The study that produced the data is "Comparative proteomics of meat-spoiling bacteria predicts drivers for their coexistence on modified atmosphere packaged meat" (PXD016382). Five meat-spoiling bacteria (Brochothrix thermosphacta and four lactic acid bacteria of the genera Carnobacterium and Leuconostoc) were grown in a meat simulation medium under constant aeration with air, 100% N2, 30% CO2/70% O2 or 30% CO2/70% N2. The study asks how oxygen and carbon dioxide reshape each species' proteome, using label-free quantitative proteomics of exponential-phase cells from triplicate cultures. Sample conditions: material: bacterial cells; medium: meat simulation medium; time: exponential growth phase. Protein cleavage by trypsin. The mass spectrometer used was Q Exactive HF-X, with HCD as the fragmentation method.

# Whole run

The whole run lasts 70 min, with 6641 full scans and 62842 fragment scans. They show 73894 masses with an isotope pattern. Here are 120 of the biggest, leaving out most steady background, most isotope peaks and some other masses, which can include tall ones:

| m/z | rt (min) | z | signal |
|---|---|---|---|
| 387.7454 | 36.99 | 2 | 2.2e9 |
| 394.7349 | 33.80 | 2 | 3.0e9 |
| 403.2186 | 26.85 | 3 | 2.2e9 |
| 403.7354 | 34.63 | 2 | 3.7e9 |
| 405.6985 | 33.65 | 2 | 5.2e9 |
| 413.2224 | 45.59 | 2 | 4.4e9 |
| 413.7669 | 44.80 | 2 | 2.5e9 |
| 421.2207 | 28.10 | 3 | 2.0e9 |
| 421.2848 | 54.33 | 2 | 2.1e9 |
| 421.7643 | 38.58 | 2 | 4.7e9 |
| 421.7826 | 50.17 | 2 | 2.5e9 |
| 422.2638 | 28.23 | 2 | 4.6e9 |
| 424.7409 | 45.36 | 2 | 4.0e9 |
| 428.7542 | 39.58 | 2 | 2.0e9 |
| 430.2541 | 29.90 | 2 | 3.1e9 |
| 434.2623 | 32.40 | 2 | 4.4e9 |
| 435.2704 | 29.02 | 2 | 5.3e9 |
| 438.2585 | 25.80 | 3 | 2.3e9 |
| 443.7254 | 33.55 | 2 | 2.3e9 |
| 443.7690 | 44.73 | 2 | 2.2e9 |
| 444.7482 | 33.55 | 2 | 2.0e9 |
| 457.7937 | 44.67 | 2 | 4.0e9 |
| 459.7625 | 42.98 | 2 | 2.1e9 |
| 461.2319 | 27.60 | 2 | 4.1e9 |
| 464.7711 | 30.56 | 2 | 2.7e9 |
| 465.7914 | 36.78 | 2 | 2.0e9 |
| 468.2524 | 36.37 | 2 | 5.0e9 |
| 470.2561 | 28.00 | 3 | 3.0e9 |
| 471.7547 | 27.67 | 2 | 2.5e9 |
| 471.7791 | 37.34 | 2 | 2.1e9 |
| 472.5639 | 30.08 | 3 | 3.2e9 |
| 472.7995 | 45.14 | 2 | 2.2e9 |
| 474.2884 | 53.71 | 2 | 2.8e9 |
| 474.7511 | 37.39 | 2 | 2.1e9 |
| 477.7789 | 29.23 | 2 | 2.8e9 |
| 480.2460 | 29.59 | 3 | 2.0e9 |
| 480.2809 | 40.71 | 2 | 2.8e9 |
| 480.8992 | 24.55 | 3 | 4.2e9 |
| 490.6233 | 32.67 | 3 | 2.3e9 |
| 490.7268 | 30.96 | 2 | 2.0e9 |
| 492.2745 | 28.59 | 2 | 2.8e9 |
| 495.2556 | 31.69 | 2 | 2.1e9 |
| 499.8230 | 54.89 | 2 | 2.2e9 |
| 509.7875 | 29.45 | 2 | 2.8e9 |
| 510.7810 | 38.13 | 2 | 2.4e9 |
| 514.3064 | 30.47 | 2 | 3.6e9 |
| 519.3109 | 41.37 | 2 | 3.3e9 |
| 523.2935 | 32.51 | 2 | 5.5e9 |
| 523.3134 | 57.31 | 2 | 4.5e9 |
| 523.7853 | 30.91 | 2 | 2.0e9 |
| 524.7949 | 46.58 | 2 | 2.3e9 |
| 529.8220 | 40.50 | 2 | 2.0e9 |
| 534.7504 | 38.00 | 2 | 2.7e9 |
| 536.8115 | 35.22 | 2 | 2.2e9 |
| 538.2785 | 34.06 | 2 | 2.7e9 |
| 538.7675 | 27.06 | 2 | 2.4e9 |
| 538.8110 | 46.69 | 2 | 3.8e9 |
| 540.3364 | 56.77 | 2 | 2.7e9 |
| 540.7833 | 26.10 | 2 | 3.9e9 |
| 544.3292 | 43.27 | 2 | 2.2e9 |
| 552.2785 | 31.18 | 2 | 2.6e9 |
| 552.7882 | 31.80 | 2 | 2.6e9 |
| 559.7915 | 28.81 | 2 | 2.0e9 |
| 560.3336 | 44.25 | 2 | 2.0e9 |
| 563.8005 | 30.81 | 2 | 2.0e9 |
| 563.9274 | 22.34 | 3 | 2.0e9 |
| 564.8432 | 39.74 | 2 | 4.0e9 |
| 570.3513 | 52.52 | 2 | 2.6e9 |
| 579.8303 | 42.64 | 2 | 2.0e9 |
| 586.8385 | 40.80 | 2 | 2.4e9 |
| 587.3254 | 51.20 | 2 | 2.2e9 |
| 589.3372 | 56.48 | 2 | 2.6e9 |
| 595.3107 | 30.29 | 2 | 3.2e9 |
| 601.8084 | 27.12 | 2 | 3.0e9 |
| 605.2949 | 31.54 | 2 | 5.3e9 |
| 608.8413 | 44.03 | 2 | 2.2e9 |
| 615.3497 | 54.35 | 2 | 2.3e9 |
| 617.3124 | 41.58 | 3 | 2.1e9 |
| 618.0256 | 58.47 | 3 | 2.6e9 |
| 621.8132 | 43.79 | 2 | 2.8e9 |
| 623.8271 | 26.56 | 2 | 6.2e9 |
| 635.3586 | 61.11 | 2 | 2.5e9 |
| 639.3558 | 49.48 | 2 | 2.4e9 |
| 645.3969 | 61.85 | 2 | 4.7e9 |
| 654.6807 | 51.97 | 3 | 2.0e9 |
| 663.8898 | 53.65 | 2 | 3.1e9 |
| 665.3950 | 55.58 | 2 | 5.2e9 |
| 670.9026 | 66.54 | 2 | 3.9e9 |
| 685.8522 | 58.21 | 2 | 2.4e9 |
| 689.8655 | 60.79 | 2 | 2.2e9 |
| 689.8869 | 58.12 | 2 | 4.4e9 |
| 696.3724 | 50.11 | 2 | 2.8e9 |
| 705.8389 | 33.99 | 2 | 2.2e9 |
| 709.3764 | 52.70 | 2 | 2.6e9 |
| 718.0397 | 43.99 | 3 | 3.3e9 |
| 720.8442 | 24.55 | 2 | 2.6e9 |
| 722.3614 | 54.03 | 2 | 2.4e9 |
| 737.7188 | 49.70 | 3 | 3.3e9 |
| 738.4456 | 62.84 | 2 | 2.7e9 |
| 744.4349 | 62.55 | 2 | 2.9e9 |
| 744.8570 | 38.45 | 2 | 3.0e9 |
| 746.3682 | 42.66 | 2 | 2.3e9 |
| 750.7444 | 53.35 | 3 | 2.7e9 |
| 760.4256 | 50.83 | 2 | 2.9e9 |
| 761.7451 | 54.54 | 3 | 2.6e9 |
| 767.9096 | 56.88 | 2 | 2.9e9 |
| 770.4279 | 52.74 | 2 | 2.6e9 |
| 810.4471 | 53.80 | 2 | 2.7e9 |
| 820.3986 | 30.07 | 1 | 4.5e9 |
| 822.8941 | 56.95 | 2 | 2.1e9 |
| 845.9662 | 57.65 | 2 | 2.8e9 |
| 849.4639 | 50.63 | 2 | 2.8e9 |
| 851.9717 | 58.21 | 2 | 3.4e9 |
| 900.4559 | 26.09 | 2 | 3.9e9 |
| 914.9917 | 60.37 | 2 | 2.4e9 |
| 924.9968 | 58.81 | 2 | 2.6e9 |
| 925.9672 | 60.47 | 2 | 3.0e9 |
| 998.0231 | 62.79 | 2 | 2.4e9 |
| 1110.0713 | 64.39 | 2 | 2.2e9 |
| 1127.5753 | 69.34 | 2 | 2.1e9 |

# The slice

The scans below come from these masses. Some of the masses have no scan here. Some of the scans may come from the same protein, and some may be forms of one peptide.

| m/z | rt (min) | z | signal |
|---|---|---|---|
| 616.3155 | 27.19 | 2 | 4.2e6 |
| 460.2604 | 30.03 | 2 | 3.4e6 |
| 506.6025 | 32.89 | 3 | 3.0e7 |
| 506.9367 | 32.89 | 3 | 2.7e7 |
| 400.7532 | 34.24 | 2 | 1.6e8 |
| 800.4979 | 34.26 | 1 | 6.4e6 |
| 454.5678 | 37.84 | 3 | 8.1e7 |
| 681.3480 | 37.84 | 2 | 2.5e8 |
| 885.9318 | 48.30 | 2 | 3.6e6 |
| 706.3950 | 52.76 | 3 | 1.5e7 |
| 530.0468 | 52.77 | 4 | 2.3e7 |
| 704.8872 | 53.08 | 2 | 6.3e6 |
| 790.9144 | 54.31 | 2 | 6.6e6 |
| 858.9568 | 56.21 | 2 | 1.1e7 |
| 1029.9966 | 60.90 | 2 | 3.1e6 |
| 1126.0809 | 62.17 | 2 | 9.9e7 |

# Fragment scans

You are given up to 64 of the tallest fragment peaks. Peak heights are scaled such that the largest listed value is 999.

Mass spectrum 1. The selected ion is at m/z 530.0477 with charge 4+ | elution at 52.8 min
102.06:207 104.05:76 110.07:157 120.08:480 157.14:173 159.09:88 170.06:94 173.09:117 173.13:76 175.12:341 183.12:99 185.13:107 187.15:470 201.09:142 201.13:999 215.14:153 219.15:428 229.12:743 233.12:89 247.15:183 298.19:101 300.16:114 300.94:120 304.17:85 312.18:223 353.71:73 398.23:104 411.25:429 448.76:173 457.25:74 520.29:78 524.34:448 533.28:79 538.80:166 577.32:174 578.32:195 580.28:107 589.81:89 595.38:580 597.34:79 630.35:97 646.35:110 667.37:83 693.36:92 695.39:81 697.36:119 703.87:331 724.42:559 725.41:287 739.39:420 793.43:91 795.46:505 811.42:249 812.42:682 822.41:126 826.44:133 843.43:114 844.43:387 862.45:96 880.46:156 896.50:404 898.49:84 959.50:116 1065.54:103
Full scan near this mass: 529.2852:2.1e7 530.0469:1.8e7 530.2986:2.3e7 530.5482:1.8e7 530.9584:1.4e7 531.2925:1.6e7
Peak identities: [(175.12, "y1 +R"), (312.18, "y2 +H"), (411.25, "y3 +V"), (524.34, "y4 +L"), (595.38, "y5 +A"), (298.19, "y5^2+"), (724.42, "y6 +E"), (795.46, "y7 +A"), (398.23, "y7^2+"), (896.50, "y8 +T"), (448.76, "y8^2+"), (578.32, "y16^3+"), (597.34, "y17^3+ +G"), (630.35, "y18^3+ +V"), (229.12, "b2 +VE"), (793.43, "b8"), (353.71, "y6-18^2+"), (201.13, "a2"), (173.09, "int TA"), (187.15, "int LT-28"), (201.09, "int AE"), (215.14, "int LT"), (102.06, "Imm-E"), (110.07, "Imm-H")]
Candidates, best first: {"VEVGTHLGLDSLTAEALVHR": "99%"}
Protein: Alpha-glycerophosphate oxidase (RAK27_15370, A0AAW9JXK7)
Apparently also in the isolation window: IADLLDKEIFEER, 3+, precursor 530.96. Ions: b2 185.13, b3 300.16, y2 304.17, y5 693.36, y6 822.41, b8 898.49, y8 1065.54

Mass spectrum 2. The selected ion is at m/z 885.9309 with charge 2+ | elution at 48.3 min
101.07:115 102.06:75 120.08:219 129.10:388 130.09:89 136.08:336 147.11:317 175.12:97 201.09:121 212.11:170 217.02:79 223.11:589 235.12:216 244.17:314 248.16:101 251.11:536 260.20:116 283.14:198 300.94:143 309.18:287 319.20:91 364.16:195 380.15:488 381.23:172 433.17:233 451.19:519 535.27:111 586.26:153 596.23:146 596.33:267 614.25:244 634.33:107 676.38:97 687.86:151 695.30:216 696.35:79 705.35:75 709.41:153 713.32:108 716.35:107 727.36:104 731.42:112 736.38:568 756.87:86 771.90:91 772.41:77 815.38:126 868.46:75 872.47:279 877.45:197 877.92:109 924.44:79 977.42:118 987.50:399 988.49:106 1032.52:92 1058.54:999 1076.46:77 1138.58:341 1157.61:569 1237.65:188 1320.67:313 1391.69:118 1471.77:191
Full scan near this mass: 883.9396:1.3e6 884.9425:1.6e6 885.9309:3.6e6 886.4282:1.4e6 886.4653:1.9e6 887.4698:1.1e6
Peak identities: [(147.11, "y1 +K"), (244.17, "y2 +P"), (381.23, "y3 +H"), (709.41, "y6 +ISQ"), (872.47, "y7 +Y"), (987.50, "y8 +D"), (1058.54, "y9 +A"), (1157.61, "y10 +V"), (1320.67, "y11 +Y"), (251.11, "b2 +SY"), (380.15, "b3 +E"), (451.19, "b4 +A"), (614.25, "b5 +Y"), (713.32, "b6 +V"), (129.10, "y1-18"), (130.09, "y1-17"), (433.17, "b4-18"), (223.11, "a2"), (586.26, "a5"), (201.09, "int EA"), (364.16, "int YEA"), (101.07, "Imm-Q"), (102.06, "Imm-E"), (136.08, "Imm-Y")]
Candidates, best first: {"SYEAYVADYISQHPK": "99%"}
Protein: 2-dehydropantoate 2-reductase N-terminal domain-containing protein (RAK27_03895, A0AAW9JQE2)

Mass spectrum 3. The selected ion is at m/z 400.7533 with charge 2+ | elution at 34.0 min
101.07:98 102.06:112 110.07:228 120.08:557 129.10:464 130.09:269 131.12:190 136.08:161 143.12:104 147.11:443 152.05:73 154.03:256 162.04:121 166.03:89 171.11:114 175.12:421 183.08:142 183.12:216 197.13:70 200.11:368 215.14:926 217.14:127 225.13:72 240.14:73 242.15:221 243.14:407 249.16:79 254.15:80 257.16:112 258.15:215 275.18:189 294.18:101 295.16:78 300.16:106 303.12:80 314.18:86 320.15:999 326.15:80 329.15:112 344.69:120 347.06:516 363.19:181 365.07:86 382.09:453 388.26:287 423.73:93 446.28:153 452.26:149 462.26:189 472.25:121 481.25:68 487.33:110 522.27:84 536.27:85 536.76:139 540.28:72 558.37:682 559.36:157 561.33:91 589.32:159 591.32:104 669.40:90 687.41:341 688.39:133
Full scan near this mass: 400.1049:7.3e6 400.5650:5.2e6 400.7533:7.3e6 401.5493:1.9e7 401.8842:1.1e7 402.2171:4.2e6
Peak identities: [(147.11, "y1 +K"), (275.18, "y2 +Q"), (388.26, "y3 +L"), (487.33, "y4 +V"), (558.37, "y5 +A"), (687.41, "y6 +E"), (243.14, "b2 +LE"), (314.18, "b3 +A"), (129.10, "y1-18"), (130.09, "y1-17"), (257.16, "y2-18"), (258.15, "y2-17"), (669.40, "y6-18"), (225.13, "b2-18"), (215.14, "a2"), (300.16, "int EAV"), (101.07, "Imm-Q"), (102.06, "Imm-E")]
Candidates, best first: {"LEAVLQK": "99%"}
Protein: 2-dehydropantoate 2-reductase N-terminal domain-containing protein (RAK27_03895, A0AAW9JQE2)

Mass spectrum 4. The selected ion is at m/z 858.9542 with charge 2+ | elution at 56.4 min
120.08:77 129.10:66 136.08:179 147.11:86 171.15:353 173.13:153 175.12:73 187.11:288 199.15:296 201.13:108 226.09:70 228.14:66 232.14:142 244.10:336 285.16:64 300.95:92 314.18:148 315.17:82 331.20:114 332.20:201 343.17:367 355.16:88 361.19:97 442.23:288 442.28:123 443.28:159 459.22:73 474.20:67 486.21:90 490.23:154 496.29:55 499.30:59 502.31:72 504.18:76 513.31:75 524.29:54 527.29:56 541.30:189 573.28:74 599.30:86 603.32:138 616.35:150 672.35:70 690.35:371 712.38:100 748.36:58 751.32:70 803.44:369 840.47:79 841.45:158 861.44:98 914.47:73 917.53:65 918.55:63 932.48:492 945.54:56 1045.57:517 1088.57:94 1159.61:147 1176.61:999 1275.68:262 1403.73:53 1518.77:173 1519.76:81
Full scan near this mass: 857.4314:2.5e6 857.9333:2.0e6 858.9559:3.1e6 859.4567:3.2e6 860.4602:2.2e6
Peak identities: [(175.12, "y1 +R"), (232.14, "y2 +G"), (361.19, "y3 +E"), (490.23, "y4 +E"), (603.32, "y5 +I"), (690.35, "y6 +S"), (803.44, "y7 +L"), (932.48, "y8 +E"), (1045.57, "y9 +L"), (1176.61, "y10 +M"), (1275.68, "y11 +V"), (1403.73, "y12 +Q"), (1518.77, "y13 +D"), (199.15, "b2 +VV"), (314.18, "b3 +D"), (442.23, "b4 +Q"), (541.30, "b5 +V"), (672.35, "b6 +M"), (914.47, "b8 +LE"), (171.15, "a2"), (513.31, "a5"), (173.13, "int LS-28"), (201.13, "int LS"), (228.14, "int QV"), (244.10, "int DQ"), (343.17, "int VDQ"), (459.22, "int SIEE"), (474.20, "int DQVM")]
Candidates, best first: {"VVDQVMLELSIEEGR": "99%"}
Protein: Alpha-glycerophosphate oxidase (RAK27_15370, A0AAW9JXK7)

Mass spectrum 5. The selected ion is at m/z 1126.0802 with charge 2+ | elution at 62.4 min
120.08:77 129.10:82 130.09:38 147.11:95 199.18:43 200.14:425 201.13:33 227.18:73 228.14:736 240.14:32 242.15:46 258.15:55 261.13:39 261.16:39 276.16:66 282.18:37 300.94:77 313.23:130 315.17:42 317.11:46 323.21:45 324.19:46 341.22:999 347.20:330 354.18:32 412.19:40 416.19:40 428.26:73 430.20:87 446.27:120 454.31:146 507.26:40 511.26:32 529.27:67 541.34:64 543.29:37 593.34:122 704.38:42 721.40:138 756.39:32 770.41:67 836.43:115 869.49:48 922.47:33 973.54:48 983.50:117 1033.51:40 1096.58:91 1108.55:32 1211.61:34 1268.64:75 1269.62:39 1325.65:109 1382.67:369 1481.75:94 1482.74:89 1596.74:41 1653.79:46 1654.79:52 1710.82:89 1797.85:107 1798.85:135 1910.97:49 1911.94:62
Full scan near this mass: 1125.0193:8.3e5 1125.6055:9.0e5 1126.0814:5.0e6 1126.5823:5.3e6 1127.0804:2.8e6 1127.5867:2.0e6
Peak identities: [(147.11, "y1 +K"), (276.16, "y2 +E"), (347.20, "y3 +A"), (446.27, "y4 +V"), (593.34, "y5 +F"), (721.40, "y6 +Q"), (836.43, "y7 +D"), (983.50, "y8 +F"), (1096.58, "y9 +L"), (1211.61, "y10 +D"), (1268.64, "y11 +G"), (1325.65, "y12 +G"), (1382.67, "y13 +G"), (1481.75, "y14 +V"), (1653.79, "y16 +GD"), (1710.82, "y17 +G"), (1797.85, "y18 +S"), (228.14, "b2 +NL"), (341.22, "b3 +I"), (454.31, "b4 +L"), (541.34, "b5 +S"), (770.41, "b8 +GGD"), (869.49, "b9 +V"), (129.10, "y1-18"), (130.09, "y1-17"), (258.15, "y2-18"), (428.26, "y4-18"), (323.21, "b3-18"), (324.19, "b3-17"), (200.14, "a2"), (313.23, "a3"), (199.18, "int LI-28"), (201.13, "int LS"), (227.18, "int LI"), (261.16, "int LF"), (315.17, "int LSGG"), (317.11, "int SGGD"), (120.08, "Imm-F"), (1654.79, "y16 isotope"), (1798.85, "y18 isotope")]
Candidates, best first: {"NLILSGGDVGGGDLFDQFVAEK": "99%"}
Protein: Alpha-glycerophosphate oxidase (RAK27_15370, A0AAW9JXK7)

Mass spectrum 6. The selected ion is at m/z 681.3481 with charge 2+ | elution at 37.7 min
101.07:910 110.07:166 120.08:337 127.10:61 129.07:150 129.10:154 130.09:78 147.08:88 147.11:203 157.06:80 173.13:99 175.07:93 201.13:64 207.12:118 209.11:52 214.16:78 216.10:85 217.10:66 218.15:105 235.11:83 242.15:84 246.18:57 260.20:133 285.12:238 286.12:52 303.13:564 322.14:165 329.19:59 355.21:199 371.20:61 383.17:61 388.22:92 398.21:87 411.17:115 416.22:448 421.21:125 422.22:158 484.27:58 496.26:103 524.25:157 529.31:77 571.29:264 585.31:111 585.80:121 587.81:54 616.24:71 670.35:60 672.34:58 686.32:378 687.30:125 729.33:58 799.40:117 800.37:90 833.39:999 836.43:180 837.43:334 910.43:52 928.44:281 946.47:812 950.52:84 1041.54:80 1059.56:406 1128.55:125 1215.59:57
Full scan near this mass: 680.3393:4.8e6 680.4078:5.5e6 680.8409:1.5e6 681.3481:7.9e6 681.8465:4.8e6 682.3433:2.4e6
Peak identities: [(147.11, "y1 +K"), (218.15, "y2 +A"), (355.21, "y3 +H"), (571.29, "y5 +SE"), (686.32, "y6 +D"), (833.39, "y7 +F"), (946.47, "y8 +L"), (1059.56, "y9 +L"), (175.07, "b2 +SS"), (303.13, "b3 +Q"), (416.22, "b4 +L"), (529.31, "b5 +L"), (1215.59, "b11"), (129.10, "y1-18"), (130.09, "y1-17"), (201.13, "y2-17"), (585.31, "y10-18^2+"), (585.80, "y10-17^2+"), (157.06, "b2-18"), (285.12, "b3-18"), (398.21, "b4-18"), (147.08, "a2"), (388.22, "a4"), (672.34, "precursor-18^2+"), (209.11, "int HA"), (214.16, "int QL-28"), (216.10, "int SQ"), (242.15, "int QL"), (329.19, "int SQL"), (101.07, "Imm-Q"), (110.07, "Imm-H"), (120.08, "Imm-F")]
Candidates, best first: {"SSQLLFDSEHAK": "99%"}
Protein: Alpha-glycerophosphate oxidase (RAK27_15370, A0AAW9JXK7)
Apparently also in the isolation window: FSSIEETSYTAK, 2+, precursor 681.84. Ions: b2 235.11, b3 322.14, y6 670.35, y7 799.40, y8 928.44, y10 1128.55

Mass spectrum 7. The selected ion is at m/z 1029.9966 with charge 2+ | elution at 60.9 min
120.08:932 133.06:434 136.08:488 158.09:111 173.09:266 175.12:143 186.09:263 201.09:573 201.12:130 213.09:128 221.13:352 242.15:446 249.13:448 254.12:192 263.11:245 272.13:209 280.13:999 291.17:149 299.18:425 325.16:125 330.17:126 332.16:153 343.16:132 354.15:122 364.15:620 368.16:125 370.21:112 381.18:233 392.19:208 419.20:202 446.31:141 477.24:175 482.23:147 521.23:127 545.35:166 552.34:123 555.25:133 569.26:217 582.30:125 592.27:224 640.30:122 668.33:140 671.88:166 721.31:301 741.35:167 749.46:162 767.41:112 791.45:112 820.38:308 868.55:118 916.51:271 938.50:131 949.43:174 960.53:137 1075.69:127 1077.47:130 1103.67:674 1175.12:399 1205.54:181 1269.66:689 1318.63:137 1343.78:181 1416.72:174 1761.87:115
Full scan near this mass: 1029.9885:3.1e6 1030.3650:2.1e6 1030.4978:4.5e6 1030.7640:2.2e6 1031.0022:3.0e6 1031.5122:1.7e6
Peak identities: [(133.06, "y1 +N"), (280.13, "y2 +F"), (381.18, "y3 +T"), (482.23, "y4 +T"), (569.26, "y5 +S"), (640.30, "y6 +A"), (741.35, "y7 +T"), (201.09, "b2 +AE"), (364.15, "b3 +Y"), (477.24, "b4 +L"), (592.27, "b5 +D"), (721.31, "b6 +E"), (820.38, "b7 +V"), (949.43, "b8 +E"), (1205.54, "b10 +QQ"), (1318.63, "b11 +L"), (263.11, "y2-17"), (173.09, "a2"), (221.13, "int TF-28"), (242.15, "int QL"), (249.13, "int TF"), (370.21, "int QQL"), (392.19, "int YLD"), (521.23, "int EYLD"), (120.08, "Imm-F"), (136.08, "Imm-Y")]
Candidates, best first: {"AEYLDEVEQQLTASTTFN": "99%"}
Protein: Alpha-glycerophosphate oxidase (RAK27_15370, A0AAW9JXK7)

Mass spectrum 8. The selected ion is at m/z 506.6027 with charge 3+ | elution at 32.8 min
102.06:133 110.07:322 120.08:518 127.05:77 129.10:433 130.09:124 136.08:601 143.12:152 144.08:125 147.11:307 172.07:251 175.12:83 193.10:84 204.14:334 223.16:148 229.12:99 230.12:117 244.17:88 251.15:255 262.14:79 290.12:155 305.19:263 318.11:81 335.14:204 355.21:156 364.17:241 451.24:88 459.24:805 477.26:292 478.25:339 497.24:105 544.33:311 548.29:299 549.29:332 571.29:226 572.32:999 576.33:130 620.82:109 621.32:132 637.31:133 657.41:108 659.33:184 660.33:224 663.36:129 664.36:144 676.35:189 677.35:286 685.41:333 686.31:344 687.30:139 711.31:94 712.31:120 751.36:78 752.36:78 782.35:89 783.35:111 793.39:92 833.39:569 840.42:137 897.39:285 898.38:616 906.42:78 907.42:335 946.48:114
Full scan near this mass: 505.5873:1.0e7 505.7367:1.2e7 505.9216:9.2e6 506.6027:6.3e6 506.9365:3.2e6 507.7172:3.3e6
Compared with scan 6, this peptide measures about 156.10 Da heavier. Recurring here: that scan's y1, y3, y5, y7 and y8. Moved by the same mass: scan 6's b3 to 459.24 (b4 here), b4 to 572.32 (b5 here), b5 to 685.41 (b6 here).
Peak identities: [(147.11, "y1 +K"), (355.21, "y3 +HA"), (571.29, "y5 +SE"), (833.39, "y7 +FD"), (946.48, "y8 +L"), (459.24, "b4"), (230.12, "b4^2+"), (572.32, "b5 +L"), (685.41, "b6 +L"), (129.10, "y1-18"), (130.09, "y1-17"), (544.33, "a5"), (657.41, "a6"), (102.06, "Imm-E"), (110.07, "Imm-H"), (120.08, "Imm-F")]
Candidates, best first: {"RSSQLLFDSEHAK": "99%"}
Protein: Alpha-glycerophosphate oxidase (RAK27_15370, A0AAW9JXK7)
Apparently also in the isolation window: NGYQGWTGK, 2+, precursor 505.75. Ions: b2 172.07, y2 204.14, y3 305.19, b3 335.14, y5 548.29, y6 676.35

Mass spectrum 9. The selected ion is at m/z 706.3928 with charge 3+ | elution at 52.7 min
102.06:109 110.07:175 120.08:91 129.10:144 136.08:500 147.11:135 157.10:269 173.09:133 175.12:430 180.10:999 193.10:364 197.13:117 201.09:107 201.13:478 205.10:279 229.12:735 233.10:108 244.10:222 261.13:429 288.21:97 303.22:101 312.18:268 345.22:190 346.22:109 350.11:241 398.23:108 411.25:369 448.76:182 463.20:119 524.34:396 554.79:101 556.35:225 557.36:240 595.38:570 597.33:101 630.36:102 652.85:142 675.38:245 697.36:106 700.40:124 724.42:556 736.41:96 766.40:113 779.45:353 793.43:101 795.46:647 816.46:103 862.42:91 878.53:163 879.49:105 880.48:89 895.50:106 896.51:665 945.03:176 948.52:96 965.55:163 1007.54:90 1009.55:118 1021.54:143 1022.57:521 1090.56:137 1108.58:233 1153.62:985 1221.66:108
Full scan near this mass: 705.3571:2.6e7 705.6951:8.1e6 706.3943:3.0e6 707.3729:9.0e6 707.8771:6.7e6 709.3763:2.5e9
The same neutral mass as scan 1, in a different charge state and at about the same time. Shared peaks include scan 1's y5, y6, y7, y7^2+, y8, y8^2+, y17^3+ and y18^3+.
Peak identities: [(175.12, "y1 +R"), (312.18, "y2 +H"), (411.25, "y3 +V"), (524.34, "y4 +L"), (595.38, "y5 +A"), (724.42, "y6 +E"), (795.46, "y7 +A"), (398.23, "y7^2+"), (896.51, "y8 +T"), (448.76, "y8^2+"), (816.46, "y15^2+"), (895.50, "y17^2+ +GT"), (597.33, "y17^3+"), (945.03, "y18^2+ +V"), (630.36, "y18^3+"), (1009.55, "y19^2+ +E"), (229.12, "b2 +VE"), (736.41, "b7"), (793.43, "b8 +G"), (1021.54, "b10 +LD"), (1108.58, "b11 +S"), (554.79, "b11^2+"), (1221.66, "b12 +L"), (1090.56, "b11-18"), (652.85, "b13-18^2+"), (201.13, "a2"), (129.10, "int VG-28"), (157.10, "int VG"), (173.09, "int TA"), (201.09, "int AE"), (102.06, "Imm-E"), (110.07, "Imm-H")]
Candidates, best first: {"VEVGTHLGLDSLTAEALVHR": "99%"}
Protein: Alpha-glycerophosphate oxidase (RAK27_15370, A0AAW9JXK7)

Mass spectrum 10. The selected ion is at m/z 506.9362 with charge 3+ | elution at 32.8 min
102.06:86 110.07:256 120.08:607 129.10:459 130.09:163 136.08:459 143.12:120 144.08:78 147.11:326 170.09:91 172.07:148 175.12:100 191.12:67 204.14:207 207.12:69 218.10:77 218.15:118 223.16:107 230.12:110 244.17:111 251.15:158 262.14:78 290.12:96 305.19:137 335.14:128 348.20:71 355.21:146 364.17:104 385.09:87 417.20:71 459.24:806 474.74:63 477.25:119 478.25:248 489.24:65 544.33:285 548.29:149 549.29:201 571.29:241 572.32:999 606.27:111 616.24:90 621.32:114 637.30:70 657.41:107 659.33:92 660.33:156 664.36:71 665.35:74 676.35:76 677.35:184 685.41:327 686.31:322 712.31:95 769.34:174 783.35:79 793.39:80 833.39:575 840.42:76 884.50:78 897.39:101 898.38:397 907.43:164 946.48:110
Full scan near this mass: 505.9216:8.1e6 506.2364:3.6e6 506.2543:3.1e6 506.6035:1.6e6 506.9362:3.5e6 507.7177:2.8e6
Peak identities: [(147.11, "y1 +K"), (218.15, "y2 +A"), (355.21, "y3 +H"), (571.29, "y5 +SE"), (833.39, "y7 +FD"), (417.20, "y7^2+"), (946.48, "y8 +L"), (459.24, "b4"), (230.12, "b4^2+"), (572.32, "b5 +L"), (685.41, "b6 +L"), (129.10, "y1-18"), (130.09, "y1-17"), (544.33, "a5"), (657.41, "a6"), (102.06, "Imm-E"), (110.07, "Imm-H"), (120.08, "Imm-F")]
Candidates, best first: {"RSSQLLFDSEHAK as its M+1 isotope": "99%"}
Protein: Alpha-glycerophosphate oxidase (RAK27_15370, A0AAW9JXK7)

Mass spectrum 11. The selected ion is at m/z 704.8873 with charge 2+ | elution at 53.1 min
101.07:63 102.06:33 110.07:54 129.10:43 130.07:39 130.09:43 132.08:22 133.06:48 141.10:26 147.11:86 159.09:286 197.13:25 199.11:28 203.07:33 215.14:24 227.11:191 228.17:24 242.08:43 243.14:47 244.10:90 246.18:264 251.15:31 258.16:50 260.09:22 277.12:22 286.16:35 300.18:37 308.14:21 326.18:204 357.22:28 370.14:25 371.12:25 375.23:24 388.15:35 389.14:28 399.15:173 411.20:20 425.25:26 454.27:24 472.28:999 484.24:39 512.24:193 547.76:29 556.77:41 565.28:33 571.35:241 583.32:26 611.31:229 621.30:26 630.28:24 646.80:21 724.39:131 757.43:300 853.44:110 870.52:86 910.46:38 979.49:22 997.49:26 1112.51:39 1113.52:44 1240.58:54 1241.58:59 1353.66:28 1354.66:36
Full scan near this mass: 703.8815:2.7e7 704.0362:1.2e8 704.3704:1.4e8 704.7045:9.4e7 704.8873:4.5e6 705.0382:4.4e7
Peak identities: -
Candidates, best first: none found

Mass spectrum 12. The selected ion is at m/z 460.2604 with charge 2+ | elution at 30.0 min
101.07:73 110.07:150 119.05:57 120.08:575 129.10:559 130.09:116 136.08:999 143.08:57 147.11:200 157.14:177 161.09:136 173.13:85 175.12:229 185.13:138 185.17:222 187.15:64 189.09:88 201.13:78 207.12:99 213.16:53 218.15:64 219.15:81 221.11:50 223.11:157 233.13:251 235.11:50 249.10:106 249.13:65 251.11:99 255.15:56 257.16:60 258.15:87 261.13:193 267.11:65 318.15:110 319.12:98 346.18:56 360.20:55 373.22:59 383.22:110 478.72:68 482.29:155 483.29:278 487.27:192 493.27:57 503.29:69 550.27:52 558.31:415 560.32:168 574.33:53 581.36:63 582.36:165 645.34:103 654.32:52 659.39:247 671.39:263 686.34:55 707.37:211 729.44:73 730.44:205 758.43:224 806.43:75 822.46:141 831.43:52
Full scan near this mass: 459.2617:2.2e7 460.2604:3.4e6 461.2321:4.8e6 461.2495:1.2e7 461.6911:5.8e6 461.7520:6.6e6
Peak identities: [(147.11, "y1 +K"), (503.29, "y4 +ENL"), (659.39, "y5 +R"), (806.43, "y6 +M(ox)"), (261.13, "b2 +LM(ox)"), (129.10, "y1-18"), (130.09, "y1-17"), (233.13, "a2")]
Candidates, best first: {"LM(ox)RENLK": "65%"}
Protein: Ribosome biogenesis GTPase A (ylqF, A0AB35G0K2, Leuconostoc gelidum), if the peptide is right

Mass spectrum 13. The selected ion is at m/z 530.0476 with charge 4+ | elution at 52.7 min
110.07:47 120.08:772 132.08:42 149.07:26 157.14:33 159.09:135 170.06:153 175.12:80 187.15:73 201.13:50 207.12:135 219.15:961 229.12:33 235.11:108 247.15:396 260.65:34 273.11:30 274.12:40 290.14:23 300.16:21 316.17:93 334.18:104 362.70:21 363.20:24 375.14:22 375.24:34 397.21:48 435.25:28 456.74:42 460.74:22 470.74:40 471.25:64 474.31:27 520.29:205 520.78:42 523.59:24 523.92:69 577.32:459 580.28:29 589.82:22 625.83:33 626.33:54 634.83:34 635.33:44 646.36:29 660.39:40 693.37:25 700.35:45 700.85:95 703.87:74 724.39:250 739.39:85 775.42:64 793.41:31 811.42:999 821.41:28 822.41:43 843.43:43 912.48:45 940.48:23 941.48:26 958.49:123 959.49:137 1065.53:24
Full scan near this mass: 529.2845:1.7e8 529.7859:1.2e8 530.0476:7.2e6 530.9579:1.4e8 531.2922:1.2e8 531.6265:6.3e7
Peak identities: [(175.12, "y1 +R"), (229.12, "b2 +VE"), (793.41, "b8"), (397.21, "b8^2+"), (775.42, "b8-18"), (201.13, "a2"), (110.07, "Imm-H")]
Candidates, best first: {"VEVGTHLGLDSLTAEALVHR": "60%"}
Protein: Alpha-glycerophosphate oxidase (RAK27_15370, A0AAW9JXK7), if the peptide is right

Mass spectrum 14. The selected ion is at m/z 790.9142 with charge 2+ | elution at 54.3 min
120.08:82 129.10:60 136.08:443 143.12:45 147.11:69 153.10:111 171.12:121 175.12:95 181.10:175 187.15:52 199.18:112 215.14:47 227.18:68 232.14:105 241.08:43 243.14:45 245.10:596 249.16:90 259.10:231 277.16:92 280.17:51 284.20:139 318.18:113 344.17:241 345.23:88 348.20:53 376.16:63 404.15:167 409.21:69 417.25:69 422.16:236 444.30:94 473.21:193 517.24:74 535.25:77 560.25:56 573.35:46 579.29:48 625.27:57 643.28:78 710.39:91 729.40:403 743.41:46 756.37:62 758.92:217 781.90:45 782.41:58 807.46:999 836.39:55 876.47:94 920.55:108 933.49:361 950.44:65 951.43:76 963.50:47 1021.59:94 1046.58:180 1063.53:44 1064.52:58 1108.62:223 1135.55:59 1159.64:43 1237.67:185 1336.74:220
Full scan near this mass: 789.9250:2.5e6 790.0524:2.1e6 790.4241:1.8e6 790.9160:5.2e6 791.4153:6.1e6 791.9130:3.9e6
Peak identities: [(147.11, "y1 +K"), (318.18, "y4 +GGG"), (417.25, "y5 +V"), (729.40, "y8 +PSQ"), (876.47, "y9 +F"), (933.49, "y10 +G"), (1046.58, "y11 +L"), (259.10, "b2 +EE"), (422.16, "b3 +Y"), (535.25, "b4 +L"), (129.10, "y1-18"), (241.08, "b2-18"), (404.15, "b3-18"), (517.24, "b4-18"), (284.20, "int LLG"), (120.08, "Imm-F"), (136.08, "Imm-Y")]
Candidates, best first: {"EEYLLGFPSQVGGGK": "99%"}
Protein: 2-dehydropantoate 2-reductase N-terminal domain-containing protein (RAK27_03895, A0AAW9JQE2)

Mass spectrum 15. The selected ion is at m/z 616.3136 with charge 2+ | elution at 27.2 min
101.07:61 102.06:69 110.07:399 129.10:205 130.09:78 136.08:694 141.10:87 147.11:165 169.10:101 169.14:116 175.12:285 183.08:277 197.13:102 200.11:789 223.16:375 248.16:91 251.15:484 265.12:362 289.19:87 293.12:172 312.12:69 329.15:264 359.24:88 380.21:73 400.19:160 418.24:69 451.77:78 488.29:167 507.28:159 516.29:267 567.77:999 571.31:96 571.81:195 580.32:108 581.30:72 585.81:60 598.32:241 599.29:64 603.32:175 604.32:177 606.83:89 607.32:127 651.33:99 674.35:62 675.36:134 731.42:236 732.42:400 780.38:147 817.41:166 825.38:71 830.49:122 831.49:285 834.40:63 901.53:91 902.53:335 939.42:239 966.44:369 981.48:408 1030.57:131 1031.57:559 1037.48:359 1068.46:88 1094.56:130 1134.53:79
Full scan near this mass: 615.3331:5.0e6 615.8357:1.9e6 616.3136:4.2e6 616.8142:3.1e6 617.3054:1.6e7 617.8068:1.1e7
Peak identities: [(147.11, "y1 +K"), (248.16, "y2 +T"), (834.40, "y7"), (981.48, "y8 +F"), (1094.56, "y9 +L"), (251.15, "b2 +HL"), (129.10, "y1-18"), (130.09, "y1-17"), (380.21, "b3-18"), (223.16, "a2"), (101.07, "Imm-Q"), (102.06, "Imm-E"), (110.07, "Imm-H")]
Candidates, best first: {"HLFQNNETTK": "99%"}
Protein: 2-dehydropantoate 2-reductase N-terminal domain-containing protein (RAK27_03895, A0AAW9JQE2)
Apparently also in the isolation window: VPAGEEYQNAR, 2+, precursor 617.31. Ions: y1 175.12, b2 197.13, y5 651.33, y8 966.44, y9 1037.48, y10 1134.53

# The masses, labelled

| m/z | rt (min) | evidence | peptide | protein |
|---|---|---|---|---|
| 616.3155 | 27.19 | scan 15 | HLFQNNETTK | 2-dehydropantoate 2-reductase N-terminal domain-containing protein (A0AAW9JQE2) |
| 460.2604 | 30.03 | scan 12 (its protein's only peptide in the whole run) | LM(ox)RENLK (uncertain) | ylqF, if the peptide is right (rests on one peptide) |
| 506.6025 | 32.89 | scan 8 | RSSQLLFDSEHAK | Alpha-glycerophosphate oxidase (A0AAW9JXK7) |
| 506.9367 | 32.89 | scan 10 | RSSQLLFDSEHAK as its M+1 isotope | Alpha-glycerophosphate oxidase (A0AAW9JXK7) |
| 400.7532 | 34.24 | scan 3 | LEAVLQK | 2-dehydropantoate 2-reductase N-terminal domain-containing protein (A0AAW9JQE2) |
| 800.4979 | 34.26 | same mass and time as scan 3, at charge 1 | LEAVLQK | 2-dehydropantoate 2-reductase N-terminal domain-containing protein (A0AAW9JQE2) |
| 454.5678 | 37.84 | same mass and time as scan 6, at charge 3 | SSQLLFDSEHAK | Alpha-glycerophosphate oxidase (A0AAW9JXK7) |
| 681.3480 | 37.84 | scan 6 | SSQLLFDSEHAK | Alpha-glycerophosphate oxidase (A0AAW9JXK7) |
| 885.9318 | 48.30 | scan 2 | SYEAYVADYISQHPK | 2-dehydropantoate 2-reductase N-terminal domain-containing protein (A0AAW9JQE2) |
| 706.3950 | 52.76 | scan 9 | VEVGTHLGLDSLTAEALVHR | Alpha-glycerophosphate oxidase (A0AAW9JXK7) |
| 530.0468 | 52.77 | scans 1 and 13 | VEVGTHLGLDSLTAEALVHR | Alpha-glycerophosphate oxidase (A0AAW9JXK7) |
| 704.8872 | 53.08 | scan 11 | unlabelled | - |
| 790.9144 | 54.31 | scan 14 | EEYLLGFPSQVGGGK | 2-dehydropantoate 2-reductase N-terminal domain-containing protein (A0AAW9JQE2) |
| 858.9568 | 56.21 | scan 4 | VVDQVMLELSIEEGR | Alpha-glycerophosphate oxidase (A0AAW9JXK7) |
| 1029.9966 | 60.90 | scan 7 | AEYLDEVEQQLTASTTFN | Alpha-glycerophosphate oxidase (A0AAW9JXK7) |
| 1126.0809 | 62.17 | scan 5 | NLILSGGDVGGGDLFDQFVAEK | Alpha-glycerophosphate oxidase (A0AAW9JXK7) |

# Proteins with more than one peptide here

- Scans 1, 4, 5, 6, 7, 8, 9 and 10: 6 peptides of Alpha-glycerophosphate oxidase (RAK27_15370, A0AAW9JXK7). These scans cover residues 388-402, 411-452, 499-511 and 533-550 of its 550 residues. Scan 13 may belong here too.
- Scans 2, 3, 14 and 15: 4 peptides of 2-dehydropantoate 2-reductase N-terminal domain-containing protein (RAK27_03895, A0AAW9JQE2). These scans cover residues 118-132, 256-265 and 301-322 of its 322 residues.